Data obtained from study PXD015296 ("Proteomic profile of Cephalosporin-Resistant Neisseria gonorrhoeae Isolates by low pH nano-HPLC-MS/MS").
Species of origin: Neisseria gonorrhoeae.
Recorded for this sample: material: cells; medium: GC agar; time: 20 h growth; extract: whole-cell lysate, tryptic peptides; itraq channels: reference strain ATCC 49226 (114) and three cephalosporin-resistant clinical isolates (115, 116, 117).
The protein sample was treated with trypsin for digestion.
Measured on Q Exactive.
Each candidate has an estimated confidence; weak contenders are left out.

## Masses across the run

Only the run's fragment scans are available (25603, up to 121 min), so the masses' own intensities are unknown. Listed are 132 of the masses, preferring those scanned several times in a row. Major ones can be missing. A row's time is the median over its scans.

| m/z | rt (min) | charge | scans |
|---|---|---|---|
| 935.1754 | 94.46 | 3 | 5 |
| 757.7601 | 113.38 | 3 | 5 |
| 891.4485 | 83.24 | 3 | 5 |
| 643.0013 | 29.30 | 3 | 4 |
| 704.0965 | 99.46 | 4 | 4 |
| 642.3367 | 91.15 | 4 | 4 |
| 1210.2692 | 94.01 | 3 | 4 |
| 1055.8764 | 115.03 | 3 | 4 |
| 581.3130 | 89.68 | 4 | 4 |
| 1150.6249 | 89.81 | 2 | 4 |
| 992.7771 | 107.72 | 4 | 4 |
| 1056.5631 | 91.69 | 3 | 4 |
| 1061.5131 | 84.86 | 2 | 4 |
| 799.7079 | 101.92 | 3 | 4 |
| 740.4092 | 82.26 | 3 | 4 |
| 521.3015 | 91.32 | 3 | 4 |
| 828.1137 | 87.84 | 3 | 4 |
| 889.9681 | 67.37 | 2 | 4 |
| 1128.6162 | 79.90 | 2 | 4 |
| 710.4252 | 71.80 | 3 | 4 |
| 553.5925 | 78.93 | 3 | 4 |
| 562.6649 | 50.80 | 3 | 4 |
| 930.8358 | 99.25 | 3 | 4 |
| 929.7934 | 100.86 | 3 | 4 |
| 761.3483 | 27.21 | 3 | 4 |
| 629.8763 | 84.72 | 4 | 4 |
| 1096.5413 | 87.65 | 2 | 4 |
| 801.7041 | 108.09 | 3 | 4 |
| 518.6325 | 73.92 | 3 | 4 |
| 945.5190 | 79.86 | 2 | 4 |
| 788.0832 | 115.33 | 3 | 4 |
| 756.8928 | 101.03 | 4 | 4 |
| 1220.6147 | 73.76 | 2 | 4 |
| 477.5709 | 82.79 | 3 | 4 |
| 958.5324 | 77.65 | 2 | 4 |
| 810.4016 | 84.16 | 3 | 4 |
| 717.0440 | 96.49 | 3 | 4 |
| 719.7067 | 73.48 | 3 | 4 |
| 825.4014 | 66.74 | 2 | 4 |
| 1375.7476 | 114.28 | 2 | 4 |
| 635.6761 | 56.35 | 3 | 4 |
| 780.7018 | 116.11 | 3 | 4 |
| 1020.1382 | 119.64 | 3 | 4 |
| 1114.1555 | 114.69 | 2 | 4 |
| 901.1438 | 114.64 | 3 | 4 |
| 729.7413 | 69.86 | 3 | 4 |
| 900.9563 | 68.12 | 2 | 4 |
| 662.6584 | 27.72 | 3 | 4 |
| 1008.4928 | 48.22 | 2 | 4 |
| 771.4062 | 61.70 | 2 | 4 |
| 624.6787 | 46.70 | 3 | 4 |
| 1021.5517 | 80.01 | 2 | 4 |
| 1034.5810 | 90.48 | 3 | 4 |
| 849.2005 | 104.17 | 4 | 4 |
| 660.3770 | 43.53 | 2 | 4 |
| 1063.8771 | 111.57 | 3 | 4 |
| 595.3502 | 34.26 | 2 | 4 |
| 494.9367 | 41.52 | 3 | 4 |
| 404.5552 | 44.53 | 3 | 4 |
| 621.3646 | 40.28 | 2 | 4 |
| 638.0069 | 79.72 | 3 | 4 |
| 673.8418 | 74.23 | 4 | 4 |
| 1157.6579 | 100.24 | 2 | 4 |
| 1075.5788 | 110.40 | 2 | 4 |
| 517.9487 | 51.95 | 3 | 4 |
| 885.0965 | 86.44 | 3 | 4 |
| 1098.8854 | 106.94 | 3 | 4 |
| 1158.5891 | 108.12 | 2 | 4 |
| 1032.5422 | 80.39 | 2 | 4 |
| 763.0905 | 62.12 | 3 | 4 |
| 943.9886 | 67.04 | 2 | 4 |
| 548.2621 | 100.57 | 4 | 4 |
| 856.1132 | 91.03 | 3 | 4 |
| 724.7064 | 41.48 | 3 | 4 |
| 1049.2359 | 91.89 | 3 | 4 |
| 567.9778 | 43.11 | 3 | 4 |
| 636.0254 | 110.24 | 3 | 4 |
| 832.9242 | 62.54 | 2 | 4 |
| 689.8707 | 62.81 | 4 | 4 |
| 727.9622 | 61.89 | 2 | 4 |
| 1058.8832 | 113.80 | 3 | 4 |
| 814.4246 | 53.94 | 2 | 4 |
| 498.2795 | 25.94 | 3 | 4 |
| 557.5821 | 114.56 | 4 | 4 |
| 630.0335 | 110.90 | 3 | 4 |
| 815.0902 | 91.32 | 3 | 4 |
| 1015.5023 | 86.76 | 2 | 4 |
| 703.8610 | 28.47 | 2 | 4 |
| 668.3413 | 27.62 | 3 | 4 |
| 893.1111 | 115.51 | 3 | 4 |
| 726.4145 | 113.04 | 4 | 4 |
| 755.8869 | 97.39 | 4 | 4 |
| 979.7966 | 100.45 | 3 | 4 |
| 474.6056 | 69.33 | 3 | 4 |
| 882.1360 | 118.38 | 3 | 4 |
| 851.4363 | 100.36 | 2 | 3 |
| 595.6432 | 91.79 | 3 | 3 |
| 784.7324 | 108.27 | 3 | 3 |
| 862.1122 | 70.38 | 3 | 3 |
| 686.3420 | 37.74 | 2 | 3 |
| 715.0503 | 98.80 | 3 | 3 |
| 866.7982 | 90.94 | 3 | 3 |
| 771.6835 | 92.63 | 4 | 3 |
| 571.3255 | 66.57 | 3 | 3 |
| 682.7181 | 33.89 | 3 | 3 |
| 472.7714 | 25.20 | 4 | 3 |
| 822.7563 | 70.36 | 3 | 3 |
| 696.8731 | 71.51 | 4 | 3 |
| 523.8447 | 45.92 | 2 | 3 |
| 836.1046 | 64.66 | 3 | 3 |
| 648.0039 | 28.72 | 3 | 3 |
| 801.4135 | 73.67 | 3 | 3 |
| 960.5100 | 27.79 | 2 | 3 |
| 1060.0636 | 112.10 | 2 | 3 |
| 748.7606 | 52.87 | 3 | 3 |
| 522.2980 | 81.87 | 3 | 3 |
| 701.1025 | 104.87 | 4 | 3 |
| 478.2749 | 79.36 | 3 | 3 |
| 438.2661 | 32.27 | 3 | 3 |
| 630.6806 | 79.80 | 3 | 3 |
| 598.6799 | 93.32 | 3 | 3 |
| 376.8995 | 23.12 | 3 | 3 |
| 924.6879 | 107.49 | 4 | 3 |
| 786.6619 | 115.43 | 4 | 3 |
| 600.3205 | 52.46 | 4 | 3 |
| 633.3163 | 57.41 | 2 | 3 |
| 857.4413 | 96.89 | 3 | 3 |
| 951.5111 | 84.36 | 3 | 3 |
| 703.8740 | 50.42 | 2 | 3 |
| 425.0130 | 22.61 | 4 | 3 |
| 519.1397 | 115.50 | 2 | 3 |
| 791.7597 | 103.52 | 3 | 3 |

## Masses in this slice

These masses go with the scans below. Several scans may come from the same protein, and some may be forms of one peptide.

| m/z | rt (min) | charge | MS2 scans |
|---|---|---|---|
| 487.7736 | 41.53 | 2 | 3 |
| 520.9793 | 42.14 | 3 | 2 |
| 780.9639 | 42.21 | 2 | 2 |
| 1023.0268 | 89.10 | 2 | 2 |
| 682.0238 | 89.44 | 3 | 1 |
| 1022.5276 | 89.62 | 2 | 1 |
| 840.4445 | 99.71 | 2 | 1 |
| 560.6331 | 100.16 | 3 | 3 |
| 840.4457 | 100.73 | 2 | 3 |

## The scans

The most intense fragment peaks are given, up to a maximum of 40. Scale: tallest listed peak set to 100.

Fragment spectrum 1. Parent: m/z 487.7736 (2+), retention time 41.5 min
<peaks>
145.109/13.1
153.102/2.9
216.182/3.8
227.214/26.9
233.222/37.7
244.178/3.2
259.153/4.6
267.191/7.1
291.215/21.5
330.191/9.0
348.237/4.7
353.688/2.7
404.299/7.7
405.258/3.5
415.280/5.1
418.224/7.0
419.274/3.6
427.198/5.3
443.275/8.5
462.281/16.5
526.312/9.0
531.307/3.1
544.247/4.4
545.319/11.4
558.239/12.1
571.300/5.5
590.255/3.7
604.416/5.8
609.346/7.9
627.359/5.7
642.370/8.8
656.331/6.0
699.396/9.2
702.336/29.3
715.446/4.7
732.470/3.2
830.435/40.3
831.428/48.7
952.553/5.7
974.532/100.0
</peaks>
Likeliest peptide: no peptide assigned

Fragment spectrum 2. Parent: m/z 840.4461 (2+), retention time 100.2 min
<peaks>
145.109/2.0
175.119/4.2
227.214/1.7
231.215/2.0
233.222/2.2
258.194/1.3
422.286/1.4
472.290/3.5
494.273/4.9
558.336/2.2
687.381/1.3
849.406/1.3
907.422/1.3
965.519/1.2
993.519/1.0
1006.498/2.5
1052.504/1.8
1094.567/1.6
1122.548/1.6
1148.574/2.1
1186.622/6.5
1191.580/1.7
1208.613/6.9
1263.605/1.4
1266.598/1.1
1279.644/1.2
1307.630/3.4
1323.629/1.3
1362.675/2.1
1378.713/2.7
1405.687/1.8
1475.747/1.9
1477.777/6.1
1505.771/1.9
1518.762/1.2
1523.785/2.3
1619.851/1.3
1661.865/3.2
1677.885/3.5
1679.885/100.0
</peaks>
Likeliest peptide: [iTRAQ4plex]-IVDWLAEEAGGVVR, carrying a sodium ion in place of a proton (+21.982 Da) at an undetermined site
Estimated confidence: 90%
Other possibilities: nothing close
Protein: Adenylosuccinate synthetase (purA, Q5F9J5)
Peaks accounted for:
<peaks>
145.109/2.0 intact tag
175.119/4.2 y1
227.214/1.7 ?
231.215/2.0 ?
233.222/2.2 ?
258.194/1.3 b1
422.286/1.4 ?
472.290/3.5 b3
494.273/4.9 ?
558.336/2.2 y6
687.381/1.3 y7
849.406/1.3 ?
907.422/1.3 ?
965.519/1.2 a7
993.519/1.0 b7
1006.498/2.5 ?
1052.504/1.8 ?
1094.567/1.6 a8
1122.548/1.6 b8
1148.574/2.1 ?
1186.622/6.5 ?
1191.580/1.7 y11-NH3
1208.613/6.9 y11
1263.605/1.4 ?
1266.598/1.1 ?
1279.644/1.2 a11
1307.630/3.4 b11
1323.629/1.3 y12
1362.675/2.1 ?
1378.713/2.7 ?
1405.687/1.8 y13-NH3
1475.747/1.9 ?
1477.777/6.1 a13
1505.771/1.9 b13
1518.762/1.2 ?
1523.785/2.3 ?
1619.851/1.3 ?
1661.865/3.2 ?
1677.885/3.5 ?
1679.885/100.0 p
</peaks>

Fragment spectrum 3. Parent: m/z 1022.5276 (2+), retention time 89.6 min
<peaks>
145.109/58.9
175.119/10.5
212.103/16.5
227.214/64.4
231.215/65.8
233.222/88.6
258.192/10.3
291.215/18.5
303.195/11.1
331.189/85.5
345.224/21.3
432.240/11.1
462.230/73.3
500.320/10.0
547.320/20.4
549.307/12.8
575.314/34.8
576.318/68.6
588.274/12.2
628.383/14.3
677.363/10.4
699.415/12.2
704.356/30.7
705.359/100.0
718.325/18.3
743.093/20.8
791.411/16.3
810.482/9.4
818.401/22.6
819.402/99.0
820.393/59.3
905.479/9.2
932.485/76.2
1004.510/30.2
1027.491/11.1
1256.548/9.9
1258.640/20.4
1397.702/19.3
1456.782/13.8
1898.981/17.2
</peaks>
Likeliest peptide: [iTRAQ4plex]-LLEQAAASGLLDGNDAWR
Estimated confidence: 90%
Other possibilities: nothing close
Protein: Lytic transglycosylase domain-containing protein (E8M63_03815, A0AAX2C082)
Peaks accounted for:
<peaks>
145.109/58.9 intact tag
175.119/10.5 y1
212.103/16.5 ?
227.214/64.4 ?
231.215/65.8 ?
233.222/88.6 ?
258.192/10.3 b1
291.215/18.5 ?
303.195/11.1 ?
331.189/85.5 ?
345.224/21.3 ?
432.240/11.1 y3
462.230/73.3 ?
500.320/10.0 b3
547.320/20.4 ?
549.307/12.8 ?
575.314/34.8 ?
576.318/68.6 ?
588.274/12.2 ?
628.383/14.3 b4
677.363/10.4 ?
699.415/12.2 b5
704.356/30.7 ?
705.359/100.0 ?
718.325/18.3 y6
743.093/20.8 ?
791.411/16.3 ?
810.482/9.4 ?
818.401/22.6 ?
819.402/99.0 ?
820.393/59.3 ?
905.479/9.2 ?
932.485/76.2 ?
1004.510/30.2 ?
1027.491/11.1 ?
1256.548/9.9 ?
1258.640/20.4 ?
1397.702/19.3 ?
1456.782/13.8 ?
1898.981/17.2 ?
</peaks>

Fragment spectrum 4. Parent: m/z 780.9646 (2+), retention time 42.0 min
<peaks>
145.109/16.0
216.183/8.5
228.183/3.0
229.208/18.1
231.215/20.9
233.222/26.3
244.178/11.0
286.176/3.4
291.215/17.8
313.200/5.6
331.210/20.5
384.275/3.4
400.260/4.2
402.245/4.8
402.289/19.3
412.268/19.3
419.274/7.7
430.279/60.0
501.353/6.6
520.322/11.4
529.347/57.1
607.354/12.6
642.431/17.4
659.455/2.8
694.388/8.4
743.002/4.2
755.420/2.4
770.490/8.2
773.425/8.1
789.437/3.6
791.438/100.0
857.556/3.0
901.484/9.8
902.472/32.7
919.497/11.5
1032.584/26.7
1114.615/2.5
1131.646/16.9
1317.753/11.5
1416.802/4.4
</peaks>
Likeliest peptide: [iTRAQ4plex]-VSVVIQPSSTQK[iTRAQ4plex]
Estimated confidence: 99%
Other possibilities: nothing close
Protein: Lipopolysaccharide export system protein LptA (lptA, A0A1D3G7A2)
Peaks accounted for:
<peaks>
145.109/16.0 intact tag
216.183/8.5 a1
228.183/3.0 ?
229.208/18.1 ?
231.215/20.9 ?
233.222/26.3 ?
244.178/11.0 b1
286.176/3.4 SVV internal
291.215/17.8 y1
313.200/5.6 b2-H2O
331.210/20.5 b2
384.275/3.4 ?
400.260/4.2 ?
402.245/4.8 y2-NH3
402.289/19.3 ?
412.268/19.3 b3-H2O
419.274/7.7 y2
430.279/60.0 b3
501.353/6.6 a4
520.322/11.4 y3
529.347/57.1 b4
607.354/12.6 y4
642.431/17.4 b5
659.455/2.8 ?
694.388/8.4 y5
743.002/4.2 ?
755.420/2.4 ?
770.490/8.2 b6
773.425/8.1 y6-H2O
789.437/3.6 ?
791.438/100.0 y6
857.556/3.0 ?
901.484/9.8 y7-H2O
902.472/32.7 y7-NH3
919.497/11.5 y7
1032.584/26.7 y8
1114.615/2.5 y9-NH3
1131.646/16.9 y9
1317.753/11.5 y11
1416.802/4.4 ?
</peaks>

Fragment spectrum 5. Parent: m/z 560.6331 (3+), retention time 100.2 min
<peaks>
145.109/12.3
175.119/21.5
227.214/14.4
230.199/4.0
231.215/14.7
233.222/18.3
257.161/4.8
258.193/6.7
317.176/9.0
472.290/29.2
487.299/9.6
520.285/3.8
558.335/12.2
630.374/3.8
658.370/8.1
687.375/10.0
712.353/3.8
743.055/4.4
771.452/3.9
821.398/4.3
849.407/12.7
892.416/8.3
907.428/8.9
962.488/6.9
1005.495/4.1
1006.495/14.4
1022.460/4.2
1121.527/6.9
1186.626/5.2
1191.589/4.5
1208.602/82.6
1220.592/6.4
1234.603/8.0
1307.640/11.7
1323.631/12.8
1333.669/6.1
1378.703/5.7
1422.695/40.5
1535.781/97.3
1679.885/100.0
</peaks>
Same neutral mass as scan 2, in a different charge state and at about the same time. Shared peaks include that scan's b1, b3, b11, y1, y6, y7, y11 and y12.
Likeliest peptide: [iTRAQ4plex]-IVDWLAEEAGGVVR with a sodium ion in place of a proton (+21.982 Da); the site is not settled
Estimated confidence: 90%
Other possibilities: nothing close
Protein: Adenylosuccinate synthetase (purA, Q5F9J5)
Peaks accounted for:
<peaks>
145.109/12.3 intact tag
175.119/21.5 y1
227.214/14.4 ?
230.199/4.0 a1
231.215/14.7 ?
233.222/18.3 ?
257.161/4.8 y2-NH3
258.193/6.7 b1
317.176/9.0 ?
472.290/29.2 b3
487.299/9.6 y5
520.285/3.8 ?
558.335/12.2 y6
630.374/3.8 a4
658.370/8.1 b4
687.375/10.0 y7
712.353/3.8 ?
743.055/4.4 ?
771.452/3.9 b5
821.398/4.3 ?
849.407/12.7 ?
892.416/8.3 y9-NH3
907.428/8.9 ?
962.488/6.9 ?
1005.495/4.1 y10-NH3
1006.495/14.4 ?
1022.460/4.2 ?
1121.527/6.9 ?
1186.626/5.2 ?
1191.589/4.5 y11-NH3
1208.602/82.6 y11
1220.592/6.4 ?
1234.603/8.0 ?
1307.640/11.7 b11
1323.631/12.8 y12
1333.669/6.1 ?
1378.703/5.7 ?
1422.695/40.5 y13
1535.781/97.3 ?
1679.885/100.0 p
</peaks>

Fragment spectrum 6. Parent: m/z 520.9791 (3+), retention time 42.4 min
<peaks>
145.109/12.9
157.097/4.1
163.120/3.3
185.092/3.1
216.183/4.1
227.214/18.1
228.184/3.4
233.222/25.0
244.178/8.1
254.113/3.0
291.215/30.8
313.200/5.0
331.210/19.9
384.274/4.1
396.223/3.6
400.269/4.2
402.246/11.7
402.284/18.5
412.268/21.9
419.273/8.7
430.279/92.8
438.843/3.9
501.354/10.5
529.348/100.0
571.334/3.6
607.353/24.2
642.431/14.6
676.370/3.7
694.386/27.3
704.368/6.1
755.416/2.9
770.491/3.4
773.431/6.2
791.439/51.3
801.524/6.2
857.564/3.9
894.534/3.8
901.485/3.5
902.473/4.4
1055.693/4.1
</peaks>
The same neutral mass as scan 4, at another charge and at about the same time. Shared peaks include scan 4's b4, b5, b6, y1, y2, y4, y5 and y6.
Likeliest peptide: [iTRAQ4plex]-VSVVIQPSSTQK[iTRAQ4plex]
Estimated confidence: 99%
Other possibilities: nothing close
Protein: Lipopolysaccharide export system protein LptA (lptA, A0A1D3G7A2)
Peaks accounted for:
<peaks>
145.109/12.9 intact tag
157.097/4.1 PS-CO internal
163.120/3.3 ?
185.092/3.1 PS internal
216.183/4.1 a1
227.214/18.1 ?
228.184/3.4 ?
233.222/25.0 ?
244.178/8.1 b1
254.113/3.0 ?
291.215/30.8 y1
313.200/5.0 b2-H2O
331.210/19.9 b2
384.274/4.1 ?
396.223/3.6 y6 2+
400.269/4.2 ?
402.246/11.7 y2-NH3
402.284/18.5 a3
412.268/21.9 b3-H2O
419.273/8.7 y2
430.279/92.8 b3
438.843/3.9 ?
501.354/10.5 a4
529.348/100.0 b4
571.334/3.6 ?
607.353/24.2 y4
642.431/14.6 b5
676.370/3.7 y5-H2O
694.386/27.3 y5
704.368/6.1 ?
755.416/2.9 ?
770.491/3.4 b6
773.431/6.2 y6-H2O
791.439/51.3 y6
801.524/6.2 ?
857.564/3.9 ?
894.534/3.8 ?
901.485/3.5 y7-H2O
902.473/4.4 y7-NH3
1055.693/4.1 ?
</peaks>

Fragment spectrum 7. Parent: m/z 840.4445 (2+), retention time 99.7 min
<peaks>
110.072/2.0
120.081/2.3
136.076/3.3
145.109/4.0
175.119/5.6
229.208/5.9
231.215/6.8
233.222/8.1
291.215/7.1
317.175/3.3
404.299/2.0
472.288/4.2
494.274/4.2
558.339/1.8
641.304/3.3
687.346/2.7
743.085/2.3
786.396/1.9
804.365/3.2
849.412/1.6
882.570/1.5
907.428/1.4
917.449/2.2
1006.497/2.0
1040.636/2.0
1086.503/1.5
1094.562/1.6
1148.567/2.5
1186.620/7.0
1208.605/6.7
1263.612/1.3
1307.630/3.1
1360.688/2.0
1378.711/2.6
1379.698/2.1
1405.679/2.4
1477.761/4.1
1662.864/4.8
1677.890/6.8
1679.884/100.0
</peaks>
Likeliest peptide: [iTRAQ4plex]-IVDWLAEEAGGVVR and a sodium ion in place of a proton (+21.982 Da), position not fixed by the fragments
Estimated confidence: 40%
Other possibilities: nothing close
Protein: Adenylosuccinate synthetase (purA, Q5F9J5), if the peptide is right
Peaks accounted for:
<peaks>
110.072/2.0 ?
120.081/2.3 ?
136.076/3.3 ?
145.109/4.0 intact tag
175.119/5.6 y1
229.208/5.9 ?
231.215/6.8 ?
233.222/8.1 ?
291.215/7.1 ?
317.175/3.3 ?
404.299/2.0 ?
472.288/4.2 ?
494.274/4.2 b3
558.339/1.8 y6
641.304/3.3 ?
687.346/2.7 ?
743.085/2.3 ?
786.396/1.9 ?
804.365/3.2 ?
849.412/1.6 ?
882.570/1.5 ?
907.428/1.4 ?
917.449/2.2 ?
1006.497/2.0 ?
1040.636/2.0 ?
1086.503/1.5 ?
1094.562/1.6 ?
1148.567/2.5 ?
1186.620/7.0 y11
1208.605/6.7 ?
1263.612/1.3 ?
1307.630/3.1 b11
1360.688/2.0 ?
1378.711/2.6 ?
1379.698/2.1 ?
1405.679/2.4 y13-NH3
1477.761/4.1 ?
1662.864/4.8 ?
1677.890/6.8 ?
1679.884/100.0 p
</peaks>

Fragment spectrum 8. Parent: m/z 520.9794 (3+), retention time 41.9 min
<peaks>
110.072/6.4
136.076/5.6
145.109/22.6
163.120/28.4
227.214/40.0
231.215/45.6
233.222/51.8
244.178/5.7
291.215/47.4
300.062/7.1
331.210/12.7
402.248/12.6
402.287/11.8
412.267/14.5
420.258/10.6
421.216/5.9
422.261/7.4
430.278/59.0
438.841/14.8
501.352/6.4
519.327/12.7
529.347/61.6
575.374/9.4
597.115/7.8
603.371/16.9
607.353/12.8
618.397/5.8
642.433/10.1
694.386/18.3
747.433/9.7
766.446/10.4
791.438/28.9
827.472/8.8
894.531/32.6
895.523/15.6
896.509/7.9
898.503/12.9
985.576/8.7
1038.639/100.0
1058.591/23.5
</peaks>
The same precursor as scan 6. Recurring here: scan 6's b2, b3, b4, b5, y1, y4, y5 and y6.
Likeliest peptide: [iTRAQ4plex]-VSVVIQPSSTQK[iTRAQ4plex]
Estimated confidence: 99%
Other possibilities: nothing close
Protein: Lipopolysaccharide export system protein LptA (lptA, A0A1D3G7A2)
Peaks accounted for:
<peaks>
110.072/6.4 ?
136.076/5.6 ?
145.109/22.6 intact tag
163.120/28.4 ?
227.214/40.0 ?
231.215/45.6 ?
233.222/51.8 ?
244.178/5.7 b1
291.215/47.4 y1
300.062/7.1 ?
331.210/12.7 b2
402.248/12.6 y2-NH3
402.287/11.8 a3
412.267/14.5 b3-H2O
420.258/10.6 ?
421.216/5.9 ?
422.261/7.4 ?
430.278/59.0 b3
438.841/14.8 ?
501.352/6.4 a4
519.327/12.7 ?
529.347/61.6 b4
575.374/9.4 ?
597.115/7.8 ?
603.371/16.9 ?
607.353/12.8 y4
618.397/5.8 ?
642.433/10.1 b5
694.386/18.3 y5
747.433/9.7 ?
766.446/10.4 ?
791.438/28.9 y6
827.472/8.8 ?
894.531/32.6 ?
895.523/15.6 ?
896.509/7.9 ?
898.503/12.9 ?
985.576/8.7 ?
1038.639/100.0 ?
1058.591/23.5 ?
</peaks>

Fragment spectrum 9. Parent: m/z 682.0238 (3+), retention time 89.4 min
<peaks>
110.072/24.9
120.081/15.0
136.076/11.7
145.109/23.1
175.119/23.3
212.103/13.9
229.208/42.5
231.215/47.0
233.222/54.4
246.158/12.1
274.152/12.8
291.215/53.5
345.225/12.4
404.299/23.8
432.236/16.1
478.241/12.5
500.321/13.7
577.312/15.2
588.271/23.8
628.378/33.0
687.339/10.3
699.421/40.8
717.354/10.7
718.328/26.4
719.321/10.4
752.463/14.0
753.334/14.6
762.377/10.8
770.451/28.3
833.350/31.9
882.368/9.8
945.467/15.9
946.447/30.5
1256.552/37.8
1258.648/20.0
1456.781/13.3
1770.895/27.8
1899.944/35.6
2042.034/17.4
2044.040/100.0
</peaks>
The same neutral mass as scan 3, in a different charge state and at about the same time. Recurring here: scan 3's b3, b4, b5, y1, y3 and y6.
Likeliest peptide: [iTRAQ4plex]-LLEQAAASGLLDGNDAWR
Estimated confidence: 99%
Other possibilities: nothing close
Protein: Lytic transglycosylase domain-containing protein (E8M63_03815, A0AAX2C082)
Peaks accounted for:
<peaks>
110.072/24.9 ?
120.081/15.0 ?
136.076/11.7 ?
145.109/23.1 intact tag
175.119/23.3 y1
212.103/13.9 ?
229.208/42.5 ?
231.215/47.0 ?
233.222/54.4 ?
246.158/12.1 ?
274.152/12.8 ?
291.215/53.5 ?
345.225/12.4 ?
404.299/23.8 ?
432.236/16.1 y3
478.241/12.5 ?
500.321/13.7 b3
577.312/15.2 ?
588.271/23.8 ?
628.378/33.0 b4
687.339/10.3 ?
699.421/40.8 b5
717.354/10.7 ?
718.328/26.4 y6
719.321/10.4 ?
752.463/14.0 ?
753.334/14.6 ?
762.377/10.8 ?
770.451/28.3 b6
833.350/31.9 y7
882.368/9.8 ?
945.467/15.9 ?
946.447/30.5 y8
1256.552/37.8 ?
1258.648/20.0 ?
1456.781/13.3 ?
1770.895/27.8 ?
1899.944/35.6 ?
2042.034/17.4 ?
2044.040/100.0 ?
</peaks>

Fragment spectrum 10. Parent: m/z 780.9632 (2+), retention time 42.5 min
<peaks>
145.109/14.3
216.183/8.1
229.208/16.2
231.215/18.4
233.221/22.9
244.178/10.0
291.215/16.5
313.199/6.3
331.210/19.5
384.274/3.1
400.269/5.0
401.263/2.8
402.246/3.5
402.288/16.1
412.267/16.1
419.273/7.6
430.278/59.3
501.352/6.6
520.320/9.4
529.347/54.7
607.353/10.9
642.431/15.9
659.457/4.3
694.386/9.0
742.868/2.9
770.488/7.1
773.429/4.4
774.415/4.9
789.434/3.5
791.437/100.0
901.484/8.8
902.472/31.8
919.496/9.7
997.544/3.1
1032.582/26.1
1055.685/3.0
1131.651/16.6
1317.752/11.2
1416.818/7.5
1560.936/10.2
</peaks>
Same precursor as scan 4. Shared peaks include that scan's y3, y4, y5, y6, y7, y8, y9 and y11.
Likeliest peptide: [iTRAQ4plex]-VSVVIQPSSTQK[iTRAQ4plex]
Estimated confidence: 99%
Other possibilities: nothing close
Protein: Lipopolysaccharide export system protein LptA (lptA, A0A1D3G7A2)
Peaks accounted for:
<peaks>
145.109/14.3 intact tag
216.183/8.1 a1
229.208/16.2 ?
231.215/18.4 ?
233.221/22.9 ?
244.178/10.0 b1
291.215/16.5 y1
313.199/6.3 b2-H2O
331.210/19.5 b2
384.274/3.1 ?
400.269/5.0 ?
401.263/2.8 y2-H2O
402.246/3.5 y2-NH3
402.288/16.1 a3
412.267/16.1 b3-H2O
419.273/7.6 y2
430.278/59.3 b3
501.352/6.6 a4
520.320/9.4 y3
529.347/54.7 b4
607.353/10.9 y4
642.431/15.9 b5
659.457/4.3 ?
694.386/9.0 y5
742.868/2.9 ?
770.488/7.1 b6
773.429/4.4 y6-H2O
774.415/4.9 y6-NH3
789.434/3.5 ?
791.437/100.0 y6
901.484/8.8 y7-H2O
902.472/31.8 y7-NH3
919.496/9.7 y7
997.544/3.1 ?
1032.582/26.1 y8
1055.685/3.0 ?
1131.651/16.6 y9
1317.752/11.2 y11
1416.818/7.5 ?
1560.936/10.2 ?
</peaks>

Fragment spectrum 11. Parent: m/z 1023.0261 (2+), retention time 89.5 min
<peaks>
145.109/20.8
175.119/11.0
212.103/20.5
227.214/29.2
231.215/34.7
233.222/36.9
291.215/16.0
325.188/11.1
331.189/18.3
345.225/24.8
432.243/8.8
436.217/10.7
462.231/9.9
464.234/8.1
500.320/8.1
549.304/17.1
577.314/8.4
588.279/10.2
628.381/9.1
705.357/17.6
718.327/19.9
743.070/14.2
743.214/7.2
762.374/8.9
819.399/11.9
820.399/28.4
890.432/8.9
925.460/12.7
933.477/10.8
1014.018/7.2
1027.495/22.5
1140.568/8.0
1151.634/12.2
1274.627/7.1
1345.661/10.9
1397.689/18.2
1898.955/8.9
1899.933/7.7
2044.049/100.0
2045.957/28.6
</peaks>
Likeliest peptide: [iTRAQ4plex]-LLEQAAASGLLDGNDAWR with an M+1 precursor
Estimated confidence: 80%
Other possibilities: nothing close
Protein: Lytic transglycosylase domain-containing protein (E8M63_03815, A0AAX2C082), if the peptide is right
Peaks accounted for:
<peaks>
145.109/20.8 intact tag
175.119/11.0 y1
212.103/20.5 ?
227.214/29.2 ?
231.215/34.7 ?
233.222/36.9 ?
291.215/16.0 ?
325.188/11.1 ?
331.189/18.3 ?
345.225/24.8 ?
432.243/8.8 y3
436.217/10.7 ?
462.231/9.9 ?
464.234/8.1 ?
500.320/8.1 b3
549.304/17.1 ?
577.314/8.4 ?
588.279/10.2 ?
628.381/9.1 b4
705.357/17.6 ?
718.327/19.9 y6
743.070/14.2 ?
743.214/7.2 ?
762.374/8.9 ?
819.399/11.9 ?
820.399/28.4 ?
890.432/8.9 ?
925.460/12.7 ?
933.477/10.8 ?
1014.018/7.2 p-NH3 2+
1027.495/22.5 ?
1140.568/8.0 ?
1151.634/12.2 ?
1274.627/7.1 y12
1345.661/10.9 y13
1397.689/18.2 ?
1898.955/8.9 ?
1899.933/7.7 ?
2044.049/100.0 ?
2045.957/28.6 ?
</peaks>

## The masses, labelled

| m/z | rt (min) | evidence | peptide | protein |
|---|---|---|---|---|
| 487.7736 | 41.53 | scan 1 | unknown | - |
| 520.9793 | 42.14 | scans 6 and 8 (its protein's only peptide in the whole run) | [iTRAQ4plex]-VSVVIQPSSTQK[iTRAQ4plex] | lptA (rests on one peptide) |
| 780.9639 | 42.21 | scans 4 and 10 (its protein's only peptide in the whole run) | [iTRAQ4plex]-VSVVIQPSSTQK[iTRAQ4plex] | lptA (rests on one peptide) |
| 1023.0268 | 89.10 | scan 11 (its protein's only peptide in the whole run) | [iTRAQ4plex]-LLEQAAASGLLDGNDAWR with an M+1 precursor (uncertain) | Lytic transglycosylase domain-containing protein (A0AAX2C082), if the peptide is right (rests on one peptide) |
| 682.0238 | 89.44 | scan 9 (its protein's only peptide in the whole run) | [iTRAQ4plex]-LLEQAAASGLLDGNDAWR | Lytic transglycosylase domain-containing protein (A0AAX2C082) (rests on one peptide) |
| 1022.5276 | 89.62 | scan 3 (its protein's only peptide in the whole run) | [iTRAQ4plex]-LLEQAAASGLLDGNDAWR | Lytic transglycosylase domain-containing protein (A0AAX2C082) (rests on one peptide) |
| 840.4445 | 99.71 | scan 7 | [iTRAQ4plex]-IVDWLAEEAGGVVR with a sodium ion in place of a proton (+21.982 Da); the site is not settled (only a guess) | purA, if the peptide is right |
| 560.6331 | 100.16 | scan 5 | [iTRAQ4plex]-IVDWLAEEAGGVVR, carrying a sodium ion in place of a proton (+21.982 Da) at an undetermined site | purA |
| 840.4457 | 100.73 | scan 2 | [iTRAQ4plex]-IVDWLAEEAGGVVR plus a sodium ion in place of a proton (+21.982 Da), site not determined | purA |